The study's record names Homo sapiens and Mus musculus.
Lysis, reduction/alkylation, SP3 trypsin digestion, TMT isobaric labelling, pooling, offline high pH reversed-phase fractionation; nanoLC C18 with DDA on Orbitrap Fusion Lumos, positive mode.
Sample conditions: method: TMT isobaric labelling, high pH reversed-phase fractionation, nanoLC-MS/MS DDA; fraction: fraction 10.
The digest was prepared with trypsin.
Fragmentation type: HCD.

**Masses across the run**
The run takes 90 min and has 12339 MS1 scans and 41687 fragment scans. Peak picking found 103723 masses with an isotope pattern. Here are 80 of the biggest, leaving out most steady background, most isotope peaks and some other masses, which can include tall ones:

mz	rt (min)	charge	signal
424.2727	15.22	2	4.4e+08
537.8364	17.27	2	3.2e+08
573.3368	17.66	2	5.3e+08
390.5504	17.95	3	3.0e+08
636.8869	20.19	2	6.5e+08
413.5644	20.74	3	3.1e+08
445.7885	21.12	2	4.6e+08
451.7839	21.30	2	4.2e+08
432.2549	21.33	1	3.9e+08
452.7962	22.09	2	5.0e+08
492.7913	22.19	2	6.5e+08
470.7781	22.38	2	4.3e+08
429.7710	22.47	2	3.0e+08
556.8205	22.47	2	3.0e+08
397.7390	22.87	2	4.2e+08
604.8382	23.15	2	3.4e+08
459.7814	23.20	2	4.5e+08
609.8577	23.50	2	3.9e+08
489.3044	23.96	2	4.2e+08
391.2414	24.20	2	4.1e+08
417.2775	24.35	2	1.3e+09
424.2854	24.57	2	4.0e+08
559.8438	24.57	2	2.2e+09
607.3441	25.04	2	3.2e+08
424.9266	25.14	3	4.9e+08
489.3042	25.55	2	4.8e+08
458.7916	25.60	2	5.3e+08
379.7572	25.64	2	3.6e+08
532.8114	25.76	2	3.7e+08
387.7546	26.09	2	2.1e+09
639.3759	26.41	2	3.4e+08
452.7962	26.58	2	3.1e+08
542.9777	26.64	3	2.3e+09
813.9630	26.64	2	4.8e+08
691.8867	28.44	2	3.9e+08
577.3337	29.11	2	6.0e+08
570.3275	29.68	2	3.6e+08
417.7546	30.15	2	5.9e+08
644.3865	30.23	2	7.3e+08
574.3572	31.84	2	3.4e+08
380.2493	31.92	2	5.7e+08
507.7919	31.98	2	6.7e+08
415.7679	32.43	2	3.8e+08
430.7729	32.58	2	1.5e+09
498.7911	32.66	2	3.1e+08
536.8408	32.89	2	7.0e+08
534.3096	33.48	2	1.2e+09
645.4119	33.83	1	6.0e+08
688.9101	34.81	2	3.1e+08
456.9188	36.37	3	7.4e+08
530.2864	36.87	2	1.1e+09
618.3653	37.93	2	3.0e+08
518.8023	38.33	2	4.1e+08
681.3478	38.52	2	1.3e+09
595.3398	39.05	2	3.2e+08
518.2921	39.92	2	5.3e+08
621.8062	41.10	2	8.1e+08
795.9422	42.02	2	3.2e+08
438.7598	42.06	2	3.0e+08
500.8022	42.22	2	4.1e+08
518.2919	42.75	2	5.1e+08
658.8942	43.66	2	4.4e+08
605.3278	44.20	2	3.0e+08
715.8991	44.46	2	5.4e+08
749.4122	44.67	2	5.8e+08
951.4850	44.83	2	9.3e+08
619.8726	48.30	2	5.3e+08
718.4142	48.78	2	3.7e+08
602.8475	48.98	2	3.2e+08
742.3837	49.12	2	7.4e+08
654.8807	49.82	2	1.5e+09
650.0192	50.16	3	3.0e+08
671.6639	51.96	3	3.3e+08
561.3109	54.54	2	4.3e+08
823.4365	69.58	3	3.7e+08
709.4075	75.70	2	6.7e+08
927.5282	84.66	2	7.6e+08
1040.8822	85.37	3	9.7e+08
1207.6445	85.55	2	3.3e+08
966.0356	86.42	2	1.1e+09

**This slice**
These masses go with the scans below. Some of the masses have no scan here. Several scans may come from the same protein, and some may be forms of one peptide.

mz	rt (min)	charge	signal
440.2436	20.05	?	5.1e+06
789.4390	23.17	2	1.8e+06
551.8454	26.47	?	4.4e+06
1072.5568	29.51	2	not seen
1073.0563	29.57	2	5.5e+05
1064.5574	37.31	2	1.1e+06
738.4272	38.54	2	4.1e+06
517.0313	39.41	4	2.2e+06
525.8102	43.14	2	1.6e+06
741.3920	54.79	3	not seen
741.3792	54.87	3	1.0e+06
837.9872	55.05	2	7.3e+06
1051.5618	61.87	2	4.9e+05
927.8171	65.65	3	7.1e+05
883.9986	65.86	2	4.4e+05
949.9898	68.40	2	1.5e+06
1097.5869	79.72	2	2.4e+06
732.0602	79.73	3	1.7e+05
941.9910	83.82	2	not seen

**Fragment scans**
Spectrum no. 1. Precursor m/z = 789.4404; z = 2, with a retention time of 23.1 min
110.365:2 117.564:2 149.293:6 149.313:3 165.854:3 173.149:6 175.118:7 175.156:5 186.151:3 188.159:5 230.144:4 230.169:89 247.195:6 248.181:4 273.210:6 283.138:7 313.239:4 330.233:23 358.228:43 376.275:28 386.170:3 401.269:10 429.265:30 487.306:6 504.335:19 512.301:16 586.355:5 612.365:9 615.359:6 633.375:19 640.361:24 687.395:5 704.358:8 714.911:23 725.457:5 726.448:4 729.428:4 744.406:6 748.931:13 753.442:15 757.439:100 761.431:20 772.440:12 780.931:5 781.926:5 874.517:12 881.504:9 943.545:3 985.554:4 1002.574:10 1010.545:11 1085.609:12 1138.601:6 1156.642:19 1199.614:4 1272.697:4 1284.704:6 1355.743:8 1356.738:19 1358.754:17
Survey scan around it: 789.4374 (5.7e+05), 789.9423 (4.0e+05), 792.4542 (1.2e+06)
Proposed peptide: (+229.16)-QAM(+15.99)QIQEQK(+229.16) (99%)
Source protein: Structural maintenance of chromosomes protein 4 (Smc4, Q8CG47)
Identified fragments:
mz,ion
230.169,tag ion
330.233,a1+
358.228,b1+
376.275,y1+
401.269,a2+
429.265,b2+
487.306,y2-NH3+
504.335,y2+
512.301,b3-CH4SO+
615.359,y3-H2O+
633.375,y3+
640.361,b4-CH4SO+
704.358,b4+
744.406,y4-NH3+
753.442,b5-CH4SO+
757.439,p-CH4SO++
761.431,y4+
780.931,p-NH3++
874.517,y5+
881.504,b6-CH4SO+
985.554,y6-NH3+
1002.574,y6+
1010.545,b7-CH4SO+
1085.609,y7-CH4SO+
1138.601,b8-CH4SO+
1156.642,y8-CH4SO+

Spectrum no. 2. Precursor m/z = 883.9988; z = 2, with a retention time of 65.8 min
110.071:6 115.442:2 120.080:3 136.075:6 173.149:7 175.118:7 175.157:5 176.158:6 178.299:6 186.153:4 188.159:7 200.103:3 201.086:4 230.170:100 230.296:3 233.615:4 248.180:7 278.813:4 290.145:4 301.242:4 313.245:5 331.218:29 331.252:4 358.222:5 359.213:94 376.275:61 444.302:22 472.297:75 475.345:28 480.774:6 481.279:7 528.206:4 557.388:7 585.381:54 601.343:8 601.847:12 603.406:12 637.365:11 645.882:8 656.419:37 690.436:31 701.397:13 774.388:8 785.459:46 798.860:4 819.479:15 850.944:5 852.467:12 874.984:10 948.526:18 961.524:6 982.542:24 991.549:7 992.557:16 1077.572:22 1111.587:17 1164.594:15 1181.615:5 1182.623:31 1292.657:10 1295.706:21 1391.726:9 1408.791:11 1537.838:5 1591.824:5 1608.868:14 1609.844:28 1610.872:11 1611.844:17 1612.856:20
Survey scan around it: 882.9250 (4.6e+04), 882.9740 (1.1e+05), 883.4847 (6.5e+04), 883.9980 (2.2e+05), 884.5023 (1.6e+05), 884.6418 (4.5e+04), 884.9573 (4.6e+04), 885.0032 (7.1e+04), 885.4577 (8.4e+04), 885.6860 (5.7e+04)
Proposed peptide: (+229.16)-EIIAEYESQVK(+229.16) (99%)
Source protein: SLIT-ROBO Rho GTPase-activating protein 1 (Srgap1, Q91Z69)
Identified fragments:
mz,ion
136.075,Imm-Y
201.086,AE internal
230.170,tag ion
331.218,a1+
359.213,b1+
376.275,y1+
444.302,a2+
472.297,b2+
475.345,y2+
557.388,a3+
585.381,b3+
603.406,y3+
656.419,b4+
690.436,y4+
785.459,b5+
819.479,y5+
948.526,b6+
982.542,y6+
1077.572,b7+
1111.587,y7+
1164.594,b8+
1182.623,y8+
1292.657,b9+
1295.706,y9+
1391.726,b10+
1408.791,y10+

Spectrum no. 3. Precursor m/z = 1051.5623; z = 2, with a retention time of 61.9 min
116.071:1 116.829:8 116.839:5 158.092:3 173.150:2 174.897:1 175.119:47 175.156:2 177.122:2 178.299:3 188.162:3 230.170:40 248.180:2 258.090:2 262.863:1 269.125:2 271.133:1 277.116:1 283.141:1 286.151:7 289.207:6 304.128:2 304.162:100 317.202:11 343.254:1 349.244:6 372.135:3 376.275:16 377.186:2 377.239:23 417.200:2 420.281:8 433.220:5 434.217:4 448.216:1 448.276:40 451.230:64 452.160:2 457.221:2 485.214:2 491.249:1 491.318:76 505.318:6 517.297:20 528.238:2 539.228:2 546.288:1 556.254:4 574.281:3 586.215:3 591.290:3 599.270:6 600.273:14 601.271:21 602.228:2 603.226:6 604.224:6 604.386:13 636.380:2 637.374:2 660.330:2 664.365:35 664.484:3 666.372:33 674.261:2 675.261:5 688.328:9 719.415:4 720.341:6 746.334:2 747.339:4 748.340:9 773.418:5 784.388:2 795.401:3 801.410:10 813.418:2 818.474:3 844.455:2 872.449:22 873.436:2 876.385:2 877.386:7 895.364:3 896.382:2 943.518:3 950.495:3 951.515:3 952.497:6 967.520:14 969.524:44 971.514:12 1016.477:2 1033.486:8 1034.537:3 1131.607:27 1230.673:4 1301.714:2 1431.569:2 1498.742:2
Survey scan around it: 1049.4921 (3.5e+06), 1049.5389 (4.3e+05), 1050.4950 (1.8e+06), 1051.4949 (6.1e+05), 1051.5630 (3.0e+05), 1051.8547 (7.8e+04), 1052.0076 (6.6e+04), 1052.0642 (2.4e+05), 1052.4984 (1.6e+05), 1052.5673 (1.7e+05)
Proposed peptide: (+229.16)-SPC(+57.02)NLAVPSEVDVEK(+229.16) (99%)
Source protein: Transcription factor SPT20 homolog (Supt20h, Q7TT00)
Identified fragments:
mz,ion
230.170,tag ion
289.207,a1+
317.202,b1+
376.275,y1+
505.318,y2+
546.288,a3+
574.281,b3+
604.386,y3+
660.330,a4+
688.328,b4+
719.415,y4+
773.418,a5+
784.388,b5-NH3+
801.410,b5+
818.474,y5+
844.455,a6+
872.449,b6+
943.518,a7+
971.514,b7+
1131.607,y8+
1230.673,y9+
1301.714,y10+
1498.742,b12+

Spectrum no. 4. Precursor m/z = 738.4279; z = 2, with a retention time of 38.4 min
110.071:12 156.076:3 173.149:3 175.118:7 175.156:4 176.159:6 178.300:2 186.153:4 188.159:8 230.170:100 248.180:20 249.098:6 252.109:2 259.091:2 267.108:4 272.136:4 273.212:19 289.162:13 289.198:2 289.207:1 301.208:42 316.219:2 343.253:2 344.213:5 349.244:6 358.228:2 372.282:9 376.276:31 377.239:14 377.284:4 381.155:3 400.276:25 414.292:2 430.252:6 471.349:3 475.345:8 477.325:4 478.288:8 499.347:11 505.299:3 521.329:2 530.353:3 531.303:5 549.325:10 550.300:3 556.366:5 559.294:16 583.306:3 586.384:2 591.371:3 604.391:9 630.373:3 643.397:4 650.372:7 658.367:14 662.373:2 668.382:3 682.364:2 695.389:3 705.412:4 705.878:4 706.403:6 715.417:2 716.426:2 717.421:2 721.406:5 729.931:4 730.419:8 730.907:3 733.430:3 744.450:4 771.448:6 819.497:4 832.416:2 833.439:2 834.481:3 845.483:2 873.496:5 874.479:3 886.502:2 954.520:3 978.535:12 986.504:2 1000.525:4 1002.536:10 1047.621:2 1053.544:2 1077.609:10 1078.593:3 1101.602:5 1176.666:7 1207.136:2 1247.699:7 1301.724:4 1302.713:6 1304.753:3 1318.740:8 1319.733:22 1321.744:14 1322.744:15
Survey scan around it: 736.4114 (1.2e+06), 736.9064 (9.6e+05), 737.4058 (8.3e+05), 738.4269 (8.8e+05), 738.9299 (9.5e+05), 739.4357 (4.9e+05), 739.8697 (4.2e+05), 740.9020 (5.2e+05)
Proposed peptide: (+229.16)-AEEVINNTK(+229.16) (99%)
Source protein: Structural maintenance of chromosomes protein 4 (Smc4, Q8CG47)
Identified fragments:
mz,ion
230.170,tag ion
273.212,a1+
301.208,b1+
376.276,y1+
430.252,b2+
477.325,y2+
531.303,a3+
559.294,b3+
591.371,y3+
658.367,b4+
705.412,y4+
771.448,b5+

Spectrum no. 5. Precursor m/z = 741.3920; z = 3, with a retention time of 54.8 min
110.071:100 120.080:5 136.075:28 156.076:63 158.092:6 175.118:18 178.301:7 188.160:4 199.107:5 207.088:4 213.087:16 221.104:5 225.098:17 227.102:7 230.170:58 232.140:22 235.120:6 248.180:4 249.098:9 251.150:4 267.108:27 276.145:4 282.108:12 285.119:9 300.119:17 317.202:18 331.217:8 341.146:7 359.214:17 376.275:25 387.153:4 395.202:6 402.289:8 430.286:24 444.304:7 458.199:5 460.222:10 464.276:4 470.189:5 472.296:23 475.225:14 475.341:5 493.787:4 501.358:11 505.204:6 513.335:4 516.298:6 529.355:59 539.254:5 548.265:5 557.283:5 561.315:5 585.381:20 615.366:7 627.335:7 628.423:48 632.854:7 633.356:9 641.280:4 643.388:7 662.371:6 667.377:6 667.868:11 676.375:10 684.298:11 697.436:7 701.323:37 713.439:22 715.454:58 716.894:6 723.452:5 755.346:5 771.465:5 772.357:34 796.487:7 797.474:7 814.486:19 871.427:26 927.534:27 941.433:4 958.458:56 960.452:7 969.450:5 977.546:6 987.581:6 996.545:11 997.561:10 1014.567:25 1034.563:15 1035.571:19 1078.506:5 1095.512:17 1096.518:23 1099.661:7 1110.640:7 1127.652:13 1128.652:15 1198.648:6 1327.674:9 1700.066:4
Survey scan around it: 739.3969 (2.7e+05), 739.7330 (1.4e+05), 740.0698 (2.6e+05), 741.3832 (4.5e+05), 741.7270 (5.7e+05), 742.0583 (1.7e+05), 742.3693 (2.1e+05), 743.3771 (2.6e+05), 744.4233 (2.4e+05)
Proposed peptide: (+229.16)-SLVVSPDSIHSVAPENEGR (99%)
Source protein: Transmembrane protein 43 (Tmem43, Q9DBS1)
Identified fragments:
mz,ion
110.071,Imm-H
158.092,y1-NH3+
175.118,y1+
199.107,PE-CO internal
207.088,HS-H2O internal
213.087,PD internal
225.098,HS internal
227.102,PE internal
230.170,tag ion
232.140,y2+
251.150,IH internal
282.108,SPD-H2O internal
300.119,SPD internal
317.202,b1+
341.146,PEN internal
387.153,SPDS internal
395.202,HSVA internal
402.289,a2+
430.286,b2+
458.199,y4-NH3+
470.189,PENE internal
475.225,y4+
501.358,a3+
529.355,b3+
539.254,y10-H2O++
548.265,y10++
628.423,b4+
632.854,b10++
633.356,b10++ M+1
676.375,b11++
684.298,y6-NH3+
701.323,y6+
715.454,b5+
772.357,y7+
871.427,y8+
927.534,b7+
941.433,y9-NH3+
958.458,y9+
1014.567,b8+
1095.512,y10+
1096.518,y10+ M+1
1099.661,a9+
1127.652,b9+
1128.652,b9+ M+1

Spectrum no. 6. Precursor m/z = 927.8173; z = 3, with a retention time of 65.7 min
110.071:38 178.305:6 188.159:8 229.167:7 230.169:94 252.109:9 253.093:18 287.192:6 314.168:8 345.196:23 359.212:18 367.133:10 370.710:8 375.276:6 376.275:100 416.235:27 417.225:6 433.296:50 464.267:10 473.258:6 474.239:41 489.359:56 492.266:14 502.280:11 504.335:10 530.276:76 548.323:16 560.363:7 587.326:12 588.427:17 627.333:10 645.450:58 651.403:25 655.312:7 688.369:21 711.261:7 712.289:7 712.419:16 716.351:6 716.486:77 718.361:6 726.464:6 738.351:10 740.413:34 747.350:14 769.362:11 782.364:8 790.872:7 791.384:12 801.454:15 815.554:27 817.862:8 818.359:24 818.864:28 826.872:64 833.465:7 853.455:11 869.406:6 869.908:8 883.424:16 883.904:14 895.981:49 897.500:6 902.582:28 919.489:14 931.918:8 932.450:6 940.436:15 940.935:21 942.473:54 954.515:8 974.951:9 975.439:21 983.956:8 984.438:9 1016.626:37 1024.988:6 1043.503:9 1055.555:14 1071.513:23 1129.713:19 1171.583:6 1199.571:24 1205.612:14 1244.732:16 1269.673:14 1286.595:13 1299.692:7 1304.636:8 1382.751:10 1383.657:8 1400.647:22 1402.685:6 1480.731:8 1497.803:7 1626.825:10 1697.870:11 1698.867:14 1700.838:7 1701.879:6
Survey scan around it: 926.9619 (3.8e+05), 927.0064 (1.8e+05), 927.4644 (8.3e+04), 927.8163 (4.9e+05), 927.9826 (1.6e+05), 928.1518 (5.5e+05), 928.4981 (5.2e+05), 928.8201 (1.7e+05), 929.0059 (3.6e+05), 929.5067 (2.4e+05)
Proposed peptide: (+229.16)-GENPLSDEQSNHDINSVAGVLK(+229.16) (99%)
Source protein: SLIT-ROBO Rho GTPase-activating protein 1 (Srgap1, Q91Z69)
Identified fragments:
mz,ion
110.071,Imm-H
230.169,tag ion
252.109,NH internal
253.093,HD internal
287.192,b1+
367.133,NHD internal
376.275,y1+
416.235,b2+
489.359,y2+
502.280,a3+
530.276,b3+
588.427,y3+
627.333,b4+
645.450,y4+
712.419,a5+
716.486,y5+
740.413,b5+
769.362,b12++
815.554,y6+
817.862,b13-H2O++
818.359,b13-NH3++
818.864,b13-NH3++ M+1
826.872,b13++
902.582,y7+
931.918,b15-NH3++
940.436,b15++
940.935,b15++ M+1
942.473,b7+
974.951,b16-H2O++
975.439,b16-NH3++
983.956,b16++
1016.626,y8+
1071.513,b8+
1129.713,y9+
1171.583,a9+
1199.571,b9+
1244.732,y10+
1286.595,b10+
1400.647,b11+
Further peaks fit a co-eluting peptide: (+229.16)-EDLTLTTSDFQK(+229.16)/2 at m/z 928.50, with b2+ 474.239, y2+ 504.335, b3+ 587.326, y3+ 651.403, b4+ 688.369, b5+ 801.454, y5+ 853.455, y7+ 1055.555, b9+ 1205.612, b11+ 1480.731, y11+ 1497.803

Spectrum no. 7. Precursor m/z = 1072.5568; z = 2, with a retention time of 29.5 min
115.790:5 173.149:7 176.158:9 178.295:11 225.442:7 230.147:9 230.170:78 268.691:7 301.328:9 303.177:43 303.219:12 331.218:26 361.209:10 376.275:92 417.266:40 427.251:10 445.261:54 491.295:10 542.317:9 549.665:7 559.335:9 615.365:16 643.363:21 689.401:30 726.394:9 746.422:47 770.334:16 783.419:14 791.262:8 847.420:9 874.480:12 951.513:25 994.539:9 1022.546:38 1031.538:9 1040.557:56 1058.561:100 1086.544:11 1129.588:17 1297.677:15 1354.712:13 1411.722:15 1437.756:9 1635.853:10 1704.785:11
Proposed peptide: (+229.16)-TNPTM(+15.99)GPAAPSQGPTDK(+229.16) (99%)
Source protein: SLIT-ROBO Rho GTPase-activating protein 1 (Srgap1, Q91Z69)
Identified fragments:
mz,ion
230.170,tag ion
303.219,a1+
331.218,b1+
376.275,y1+
417.266,a2+
427.251,b2-H2O+
445.261,b2+
491.295,y2+
542.317,b3+
615.365,a4+
643.363,b4+
689.401,y4+
726.394,b5-CH4SO+
746.422,y5+
783.419,b6-CH4SO+
847.420,b6+
874.480,y6+
951.513,b8-CH4SO+
1022.546,b9-CH4SO+
1040.557,y8-H2O+
1058.561,y8+
1086.544,b9+
1129.588,y9+
1297.677,y11+
1354.712,y12+
1437.756,y13-CH4SO+
1635.853,y15-CH4SO+

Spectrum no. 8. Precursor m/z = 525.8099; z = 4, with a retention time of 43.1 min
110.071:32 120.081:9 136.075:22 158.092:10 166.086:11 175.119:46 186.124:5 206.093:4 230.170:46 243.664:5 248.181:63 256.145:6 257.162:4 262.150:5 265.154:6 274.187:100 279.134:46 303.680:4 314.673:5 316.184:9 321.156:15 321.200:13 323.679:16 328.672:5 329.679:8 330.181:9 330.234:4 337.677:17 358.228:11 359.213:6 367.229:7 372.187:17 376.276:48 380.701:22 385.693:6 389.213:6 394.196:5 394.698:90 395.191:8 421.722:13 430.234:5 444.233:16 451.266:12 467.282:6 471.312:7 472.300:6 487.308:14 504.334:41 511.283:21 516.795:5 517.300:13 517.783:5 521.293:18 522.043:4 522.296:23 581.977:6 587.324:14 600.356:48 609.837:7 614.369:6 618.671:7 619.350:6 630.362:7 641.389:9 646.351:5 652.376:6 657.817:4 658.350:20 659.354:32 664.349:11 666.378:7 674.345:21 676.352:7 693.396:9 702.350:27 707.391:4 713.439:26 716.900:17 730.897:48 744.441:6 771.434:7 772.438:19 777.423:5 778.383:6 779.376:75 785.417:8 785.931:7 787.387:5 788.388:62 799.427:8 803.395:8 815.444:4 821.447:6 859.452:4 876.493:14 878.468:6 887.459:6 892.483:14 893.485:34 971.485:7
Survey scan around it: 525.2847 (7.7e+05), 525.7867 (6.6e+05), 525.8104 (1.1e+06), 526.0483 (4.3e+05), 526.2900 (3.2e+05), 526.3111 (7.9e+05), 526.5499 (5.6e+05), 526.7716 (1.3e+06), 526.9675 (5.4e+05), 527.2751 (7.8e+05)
Proposed peptide: unassigned

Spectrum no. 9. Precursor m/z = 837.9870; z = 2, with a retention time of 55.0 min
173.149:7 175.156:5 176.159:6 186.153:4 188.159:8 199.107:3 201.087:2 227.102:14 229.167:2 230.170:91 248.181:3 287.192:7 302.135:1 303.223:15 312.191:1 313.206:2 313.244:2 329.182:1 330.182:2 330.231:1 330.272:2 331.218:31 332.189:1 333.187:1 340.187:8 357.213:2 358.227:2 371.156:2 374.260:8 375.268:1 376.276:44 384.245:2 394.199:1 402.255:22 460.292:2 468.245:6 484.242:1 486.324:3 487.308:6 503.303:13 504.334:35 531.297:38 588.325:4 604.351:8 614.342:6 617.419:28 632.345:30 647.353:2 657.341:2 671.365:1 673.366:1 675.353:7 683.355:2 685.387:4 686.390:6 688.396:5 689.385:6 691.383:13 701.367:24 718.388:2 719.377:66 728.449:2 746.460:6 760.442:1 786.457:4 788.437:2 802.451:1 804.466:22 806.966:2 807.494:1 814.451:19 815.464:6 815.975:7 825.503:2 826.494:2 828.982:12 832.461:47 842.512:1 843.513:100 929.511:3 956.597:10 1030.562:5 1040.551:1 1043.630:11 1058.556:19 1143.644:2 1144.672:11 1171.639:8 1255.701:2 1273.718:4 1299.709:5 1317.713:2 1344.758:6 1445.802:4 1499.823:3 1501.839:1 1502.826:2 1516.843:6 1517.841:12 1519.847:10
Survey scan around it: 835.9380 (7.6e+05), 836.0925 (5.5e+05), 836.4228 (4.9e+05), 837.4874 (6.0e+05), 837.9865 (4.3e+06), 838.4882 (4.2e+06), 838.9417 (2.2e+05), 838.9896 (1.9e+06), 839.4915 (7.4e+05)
Proposed peptide: (+229.16)-TAETSLPEIQK(+229.16) (99%)
Source protein: Structural maintenance of chromosomes protein 4 (Smc4, Q8CG47)
Identified fragments:
mz,ion
199.107,PE-CO internal
201.087,AE internal
227.102,PE internal
230.170,tag ion
302.135,AET internal
303.223,a1+
331.218,b1+
340.187,LPE internal
374.260,a2+
376.276,y1+
384.245,b2-H2O+
402.255,b2+
468.245,PEIQ internal
486.324,y2-H2O+
487.308,y2-NH3+
503.303,a3+
504.334,y2+
531.297,b3+
604.351,a4+
617.419,y3+
632.345,b4+
691.383,a5+
701.367,b5-H2O+
719.377,b5+
728.449,y4-H2O+
746.460,y4+
804.466,a6+
814.451,b6-H2O+
825.503,y5-H2O+
826.494,y5-NH3+
828.982,p-H2O++
832.461,b6+
843.513,y5+
929.511,b7+
956.597,y6+
1030.562,a8+
1040.551,b8-H2O+
1043.630,y7+
1058.556,b8+
1143.644,a9+
1144.672,y8+
1171.639,b9+
1255.701,y9-H2O+
1273.718,y9+
1299.709,b10+
1344.758,y10+

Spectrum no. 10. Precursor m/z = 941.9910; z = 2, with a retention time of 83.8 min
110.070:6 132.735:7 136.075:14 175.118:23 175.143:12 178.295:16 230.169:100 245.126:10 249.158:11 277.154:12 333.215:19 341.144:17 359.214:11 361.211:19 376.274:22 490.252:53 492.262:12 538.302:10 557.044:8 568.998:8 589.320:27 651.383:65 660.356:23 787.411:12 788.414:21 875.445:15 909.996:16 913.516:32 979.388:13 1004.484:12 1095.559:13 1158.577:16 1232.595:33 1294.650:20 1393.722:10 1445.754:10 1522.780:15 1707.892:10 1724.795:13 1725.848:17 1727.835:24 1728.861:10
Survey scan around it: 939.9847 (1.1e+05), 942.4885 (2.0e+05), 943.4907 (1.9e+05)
Proposed peptide: (+229.16)-MEVAQSELDIYLSR (99%)
Source protein: Structural maintenance of chromosomes protein 4 (Smc4, Q8CG47)
Identified fragments:
mz,ion
136.075,Imm-Y
175.118,y1+
230.169,tag ion
245.126,y2-NH3+
249.158,IY-CO internal
277.154,IY internal
333.215,a1+
361.211,b1+
490.252,b2+
538.302,y4+
589.320,b3+
651.383,y5+
660.356,b4+
788.414,b5+
875.445,b6+
1004.484,b7+
1095.559,y9+
1232.595,b9+
1294.650,y11+
1393.722,y12+
1522.780,y13+

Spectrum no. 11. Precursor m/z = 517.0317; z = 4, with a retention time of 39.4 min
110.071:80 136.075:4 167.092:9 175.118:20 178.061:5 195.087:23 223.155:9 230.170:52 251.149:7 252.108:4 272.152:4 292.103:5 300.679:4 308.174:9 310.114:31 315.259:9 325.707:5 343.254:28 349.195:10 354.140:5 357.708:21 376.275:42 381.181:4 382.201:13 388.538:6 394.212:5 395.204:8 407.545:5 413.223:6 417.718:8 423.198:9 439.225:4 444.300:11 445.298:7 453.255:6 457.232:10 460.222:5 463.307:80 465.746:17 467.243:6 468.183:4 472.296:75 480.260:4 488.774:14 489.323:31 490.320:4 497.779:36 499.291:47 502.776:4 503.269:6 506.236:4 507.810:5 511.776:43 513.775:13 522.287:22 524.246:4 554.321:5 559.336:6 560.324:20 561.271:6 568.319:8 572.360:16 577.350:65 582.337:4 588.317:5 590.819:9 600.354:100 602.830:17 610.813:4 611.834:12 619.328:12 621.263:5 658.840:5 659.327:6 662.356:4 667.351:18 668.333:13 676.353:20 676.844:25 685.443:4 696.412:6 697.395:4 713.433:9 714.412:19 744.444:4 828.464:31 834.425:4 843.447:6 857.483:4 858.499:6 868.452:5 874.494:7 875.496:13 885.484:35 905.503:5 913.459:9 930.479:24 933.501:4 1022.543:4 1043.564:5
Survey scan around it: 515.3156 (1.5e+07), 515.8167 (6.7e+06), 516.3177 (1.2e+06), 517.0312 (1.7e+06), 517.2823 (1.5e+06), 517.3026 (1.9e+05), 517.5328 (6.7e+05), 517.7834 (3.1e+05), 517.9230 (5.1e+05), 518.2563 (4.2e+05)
Proposed peptide: (+229.16)-LEQIDGHISEHNSK(+229.16) (99%)
Source protein: Structural maintenance of chromosomes protein 4 (Smc4, Q8CG47)
Identified fragments:
mz,ion
110.071,Imm-H
167.092,GH-CO internal
195.087,GH internal
223.155,y2-H2O++
230.170,tag ion
251.149,HI internal
252.108,HN internal
308.174,GHI internal
310.114,DGH internal
315.259,a1+
343.254,b1+
349.195,y4-NH3++
354.140,SEH internal
357.708,y4++
376.275,y1+
394.212,y8+++
395.204,GHIS internal
413.223,y9+++
423.198,IDGH internal
444.300,a2+
445.298,y2-H2O+
457.232,y6-NH3++
463.307,y2+
465.746,y6++
468.183,SEHN internal
472.296,b2+
502.776,b7-H2O++
503.269,b7-NH3++
511.776,b7++
513.775,y7-NH3++
522.287,y7++
559.336,y3-H2O+
560.324,y3-NH3+
568.319,b8++
572.360,a3+
577.350,y3+
582.337,b3-H2O+
590.819,y8++
600.354,b3+
602.830,b9-H2O++
610.813,y9-NH3++
611.834,b9++
619.328,y9++
667.351,b10-H2O++
668.333,y10-NH3++
676.353,b10++
676.844,y10++
685.443,a4+
696.412,b4-NH3+
713.433,b4+
714.412,y4+
828.464,b5+
843.447,y5+
868.452,b6-NH3+
885.484,b6+
913.459,y6-NH3+
930.479,y6+
1022.543,b7+
1043.564,y7+

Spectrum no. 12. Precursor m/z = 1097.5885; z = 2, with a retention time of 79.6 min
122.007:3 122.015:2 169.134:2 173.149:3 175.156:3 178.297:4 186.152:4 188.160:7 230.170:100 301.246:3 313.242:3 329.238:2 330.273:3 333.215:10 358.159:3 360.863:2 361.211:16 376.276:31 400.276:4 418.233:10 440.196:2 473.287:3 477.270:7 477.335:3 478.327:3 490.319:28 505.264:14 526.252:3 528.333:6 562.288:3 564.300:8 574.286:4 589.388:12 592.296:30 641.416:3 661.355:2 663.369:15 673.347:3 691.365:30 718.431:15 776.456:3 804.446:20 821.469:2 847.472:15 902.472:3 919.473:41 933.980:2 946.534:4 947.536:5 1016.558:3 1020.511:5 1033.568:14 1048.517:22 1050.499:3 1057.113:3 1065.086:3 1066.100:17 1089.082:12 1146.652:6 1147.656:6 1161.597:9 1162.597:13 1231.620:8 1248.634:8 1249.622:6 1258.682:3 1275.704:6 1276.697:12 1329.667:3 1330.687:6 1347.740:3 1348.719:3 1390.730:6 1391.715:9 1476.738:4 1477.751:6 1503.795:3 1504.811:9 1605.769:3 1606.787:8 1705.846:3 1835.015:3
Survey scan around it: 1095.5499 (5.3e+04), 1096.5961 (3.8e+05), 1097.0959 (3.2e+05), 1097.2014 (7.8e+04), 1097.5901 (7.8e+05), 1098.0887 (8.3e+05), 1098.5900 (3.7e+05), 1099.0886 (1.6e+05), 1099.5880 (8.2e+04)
Proposed peptide: (+229.16)-MGSSVIDEISVEEVNK(+229.16) (99%)
Source protein: Structural maintenance of chromosomes protein 4 (Smc4, Q8CG47)
Identified fragments:
mz,ion
230.170,tag ion
333.215,a1+
358.159,IDE internal
361.211,b1+
376.276,y1+
418.233,b2+
473.287,y2-NH3+
477.270,a3+
490.319,y2+
505.264,b3+
564.300,a4+
574.286,b4-H2O+
589.388,y3+
592.296,b4+
663.369,a5+
673.347,b5-H2O+
691.365,b5+
718.431,y4+
776.456,a6+
804.446,b6+
847.472,y5+
919.473,b7+
946.534,y6+
1016.558,y7-NH3+
1033.568,y7+
1048.517,b8+
1089.082,p-NH3++
1146.652,y8+
1147.656,y8+ M+1
1161.597,b9+
1162.597,b9+ M+1
1248.634,b10+
1258.682,y9-NH3+
1275.704,y9+
1390.730,y10+
1476.738,b12+
1477.751,b12+ M+1
1503.795,y11+
1605.769,b13+

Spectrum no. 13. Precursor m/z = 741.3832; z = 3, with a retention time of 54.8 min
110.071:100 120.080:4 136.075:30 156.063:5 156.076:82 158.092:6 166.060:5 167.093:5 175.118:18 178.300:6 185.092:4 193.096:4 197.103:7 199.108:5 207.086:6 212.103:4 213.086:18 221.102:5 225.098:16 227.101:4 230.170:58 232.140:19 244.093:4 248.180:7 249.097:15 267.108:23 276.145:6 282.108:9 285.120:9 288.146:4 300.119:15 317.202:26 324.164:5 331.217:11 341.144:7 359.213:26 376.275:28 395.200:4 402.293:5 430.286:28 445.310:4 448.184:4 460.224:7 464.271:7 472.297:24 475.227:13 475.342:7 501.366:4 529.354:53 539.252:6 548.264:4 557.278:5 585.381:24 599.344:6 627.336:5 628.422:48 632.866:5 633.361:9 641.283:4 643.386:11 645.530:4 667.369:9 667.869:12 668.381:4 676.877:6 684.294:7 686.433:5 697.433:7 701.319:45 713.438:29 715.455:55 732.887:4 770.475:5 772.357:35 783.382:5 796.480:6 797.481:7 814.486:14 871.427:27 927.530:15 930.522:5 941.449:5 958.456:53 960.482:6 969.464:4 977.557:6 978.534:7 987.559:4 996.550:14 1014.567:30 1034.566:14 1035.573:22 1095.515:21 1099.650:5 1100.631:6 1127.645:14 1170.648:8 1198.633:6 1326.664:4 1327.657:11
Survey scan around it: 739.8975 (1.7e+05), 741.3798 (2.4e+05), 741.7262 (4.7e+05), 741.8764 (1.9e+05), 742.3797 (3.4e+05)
Same precursor as scan 5 and at about the same time. Recurring here: that scan's y2+, y4+, y6+, y7+, y8+, y9+, y10+ and y10++.
Proposed peptide: (+229.16)-SLVVSPDSIHSVAPENEGR (90%)
Source protein: Transmembrane protein 43 (Tmem43, Q9DBS1)
Identified fragments:
mz,ion
110.071,Imm-H
158.092,y1-NH3+
175.118,y1+
185.092,SP internal
197.103,HS-CO internal
199.108,PE-CO internal
207.086,HS-H2O internal
213.086,PD internal
225.098,HS internal
227.101,PE internal
230.170,tag ion
232.140,y2+
244.093,EN internal
282.108,SPD-H2O internal
300.119,SPD internal
317.202,b1+
324.164,HSV internal
341.144,PEN internal
395.200,HSVA internal
402.293,a2+
430.286,b2+
475.227,y4+
529.354,b3+
539.252,y10-H2O++
548.264,y10++
628.422,b4+
667.369,b11-H2O++
667.869,b11-H2O++ M+1
684.294,y6-NH3+
701.319,y6+
715.455,b5+
772.357,y7+
871.427,y8+
927.530,b7+
958.456,y9+
996.550,b8-H2O+
1014.567,b8+
1095.515,y10+
1099.650,a9+
1127.645,b9+

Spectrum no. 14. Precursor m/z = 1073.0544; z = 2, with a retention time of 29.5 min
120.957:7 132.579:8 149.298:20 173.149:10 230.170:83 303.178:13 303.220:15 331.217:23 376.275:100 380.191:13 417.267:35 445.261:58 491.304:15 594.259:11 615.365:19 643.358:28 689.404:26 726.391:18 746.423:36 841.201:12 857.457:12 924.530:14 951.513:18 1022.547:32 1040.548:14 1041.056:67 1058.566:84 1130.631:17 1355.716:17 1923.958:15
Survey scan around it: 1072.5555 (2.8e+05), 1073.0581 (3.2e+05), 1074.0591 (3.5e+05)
Proposed peptide: (+229.16)-TNPTM(+15.99)GPAAPSQGPTDK(+229.16) with an M+1 precursor (95%)
Source protein: SLIT-ROBO Rho GTPase-activating protein 1 (Srgap1, Q91Z69)
Identified fragments:
mz,ion
230.170,tag ion
303.220,a1+
331.217,b1+
376.275,y1+
417.267,a2+
445.261,b2+
491.304,y2+
615.365,a4+
643.358,b4+
689.404,y4+
746.423,y5+
857.457,y6-NH3+
951.513,b8-CH4SO+
1022.547,b9-CH4SO+
1040.548,y8-H2O+
1058.566,y8+

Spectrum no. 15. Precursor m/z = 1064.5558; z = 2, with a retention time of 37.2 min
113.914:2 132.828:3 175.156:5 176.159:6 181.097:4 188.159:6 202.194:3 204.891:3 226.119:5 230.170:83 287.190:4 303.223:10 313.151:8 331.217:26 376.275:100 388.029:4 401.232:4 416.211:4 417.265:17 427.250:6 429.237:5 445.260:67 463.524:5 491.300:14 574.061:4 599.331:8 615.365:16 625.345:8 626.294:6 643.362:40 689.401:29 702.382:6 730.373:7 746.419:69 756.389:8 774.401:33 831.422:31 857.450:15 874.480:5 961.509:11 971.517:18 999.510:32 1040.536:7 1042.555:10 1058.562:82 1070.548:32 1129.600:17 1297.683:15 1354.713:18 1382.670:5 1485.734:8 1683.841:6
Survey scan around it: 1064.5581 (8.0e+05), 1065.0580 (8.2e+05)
Compared with scan 7, the neutral mass is about 16.00 Da lighter. Shared peaks include scan 7's y2+, y4+, y5+, y6+, y8+, y9+, y11+ and y12+. Moved by the same mass: scan 7's b6+ to 831.422, b9+ to 1070.548.
Proposed peptide: (+229.16)-TNPTMGPAAPSQGPTDK(+229.16) (99%)
Source protein: SLIT-ROBO Rho GTPase-activating protein 1 (Srgap1, Q91Z69)
Identified fragments:
mz,ion
226.119,GPA internal
230.170,tag ion
303.223,a1+
313.151,NPT internal
331.217,b1+
376.275,y1+
417.265,a2+
427.250,b2-H2O+
445.260,b2+
491.300,y2+
615.365,a4+
625.345,b4-H2O+
643.362,b4+
689.401,y4+
746.419,y5+
756.389,b5-H2O+
774.401,b5+
831.422,b6+
857.450,y6-NH3+
874.480,y6+
961.509,y7+
971.517,a8+
999.510,b8+
1042.555,a9+
1058.562,y8+
1070.548,b9+
1129.600,y9+
1297.683,y11+
1354.713,y12+
1683.841,y15+

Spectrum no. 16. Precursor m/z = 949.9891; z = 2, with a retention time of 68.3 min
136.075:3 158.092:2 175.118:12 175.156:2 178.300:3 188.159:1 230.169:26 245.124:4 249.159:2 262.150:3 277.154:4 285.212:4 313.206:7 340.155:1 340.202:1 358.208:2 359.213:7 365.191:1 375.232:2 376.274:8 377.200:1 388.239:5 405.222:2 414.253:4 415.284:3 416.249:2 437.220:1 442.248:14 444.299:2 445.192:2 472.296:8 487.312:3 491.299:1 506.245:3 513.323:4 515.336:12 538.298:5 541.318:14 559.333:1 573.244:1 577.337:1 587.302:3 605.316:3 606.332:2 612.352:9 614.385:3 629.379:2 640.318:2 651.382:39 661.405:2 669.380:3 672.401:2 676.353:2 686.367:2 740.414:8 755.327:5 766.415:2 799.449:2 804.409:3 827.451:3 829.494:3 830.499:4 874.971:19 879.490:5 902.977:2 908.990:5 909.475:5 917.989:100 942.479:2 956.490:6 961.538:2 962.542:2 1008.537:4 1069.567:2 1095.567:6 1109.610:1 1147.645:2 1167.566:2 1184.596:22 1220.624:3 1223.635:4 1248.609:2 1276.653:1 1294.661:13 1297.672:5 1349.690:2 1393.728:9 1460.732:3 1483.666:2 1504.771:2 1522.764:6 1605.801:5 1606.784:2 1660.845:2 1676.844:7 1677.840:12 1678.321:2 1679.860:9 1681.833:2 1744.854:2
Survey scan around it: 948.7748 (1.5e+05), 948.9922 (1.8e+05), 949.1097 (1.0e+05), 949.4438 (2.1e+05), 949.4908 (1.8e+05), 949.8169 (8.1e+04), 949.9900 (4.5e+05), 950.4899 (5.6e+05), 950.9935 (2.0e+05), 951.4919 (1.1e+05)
Compared with scan 10, the neutral mass is about 16.00 Da heavier. Recurring here: that scan's y1+, y4+, y5+, y9+, y11+, y12+ and y13+. Moved by the same mass: scan 10's b1+ to 377.200, b2+ to 506.245, b3+ to 605.316, b4+ to 676.353, b5+ to 804.409.
Proposed peptide: (+229.16)-M(+15.99)EVAQSELDIYLSR (99%)
Source protein: Structural maintenance of chromosomes protein 4 (Smc4, Q8CG47)
Identified fragments:
mz,ion
136.075,Imm-Y
158.092,y1-NH3+
175.118,y1+
230.169,tag ion
245.124,y2-NH3+
262.150,y2+
358.208,y3-NH3+
375.232,y3+
377.200,b1+
442.248,b2-CH4SO+
445.192,SELD internal
506.245,b2+
538.298,y4+
541.318,b3-CH4SO+
587.302,b3-H2O+
605.316,b3+
612.352,b4-CH4SO+
651.382,y5+
676.353,b4+
740.414,b5-CH4SO+
766.415,y6+
804.409,b5+
879.490,y7+
917.989,p-CH4SO++
956.490,b7-CH4SO+
1008.537,y8+
1069.567,b8-CH4SO+
1095.567,y9+
1184.596,b9-CH4SO+
1223.635,y10+
1248.609,b9+
1276.653,y11-H2O+
1294.661,y11+
1393.728,y12+
1504.771,y13-H2O+
1522.764,y13+

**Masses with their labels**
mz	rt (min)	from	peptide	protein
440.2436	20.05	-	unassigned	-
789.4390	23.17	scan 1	(+229.16)-QAM(+15.99)QIQEQK(+229.16)	Smc4
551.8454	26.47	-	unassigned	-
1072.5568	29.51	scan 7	(+229.16)-TNPTM(+15.99)GPAAPSQGPTDK(+229.16)	Srgap1
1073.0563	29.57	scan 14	(+229.16)-TNPTM(+15.99)GPAAPSQGPTDK(+229.16) with an M+1 precursor	Srgap1
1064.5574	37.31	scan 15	(+229.16)-TNPTMGPAAPSQGPTDK(+229.16)	Srgap1
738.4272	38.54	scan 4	(+229.16)-AEEVINNTK(+229.16)	Smc4
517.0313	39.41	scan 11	(+229.16)-LEQIDGHISEHNSK(+229.16)	Smc4
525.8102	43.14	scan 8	unassigned	-
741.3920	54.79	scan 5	(+229.16)-SLVVSPDSIHSVAPENEGR	Tmem43
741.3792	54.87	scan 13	(+229.16)-SLVVSPDSIHSVAPENEGR	Tmem43
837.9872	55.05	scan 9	(+229.16)-TAETSLPEIQK(+229.16)	Smc4
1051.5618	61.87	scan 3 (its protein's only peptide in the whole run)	(+229.16)-SPC(+57.02)NLAVPSEVDVEK(+229.16)	Supt20h (rests on one peptide)
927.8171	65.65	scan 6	(+229.16)-GENPLSDEQSNHDINSVAGVLK(+229.16)	Srgap1
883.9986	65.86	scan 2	(+229.16)-EIIAEYESQVK(+229.16)	Srgap1
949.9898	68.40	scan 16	(+229.16)-M(+15.99)EVAQSELDIYLSR	Smc4
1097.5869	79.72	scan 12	(+229.16)-MGSSVIDEISVEEVNK(+229.16)	Smc4
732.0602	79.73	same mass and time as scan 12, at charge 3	(+229.16)-MGSSVIDEISVEEVNK(+229.16)	Smc4
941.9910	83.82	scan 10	(+229.16)-MEVAQSELDIYLSR	Smc4

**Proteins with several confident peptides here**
- Scans 1, 4, 9, 10, 11, 12 and 16: 6 peptides of Structural maintenance of chromosomes protein 4 (Smc4, Q8CG47). These scans cover residues 497-510, 761-776, 787-795, 967-986 and 1016-1029 of its 1286 residues.
- Scans 2, 6, 7, 14 and 15: 3 peptides of SLIT-ROBO Rho GTPase-activating protein 1 (Srgap1, Q91Z69). These scans cover residues 12-22, 537-558 and 1042-1058 of its 1062 residues.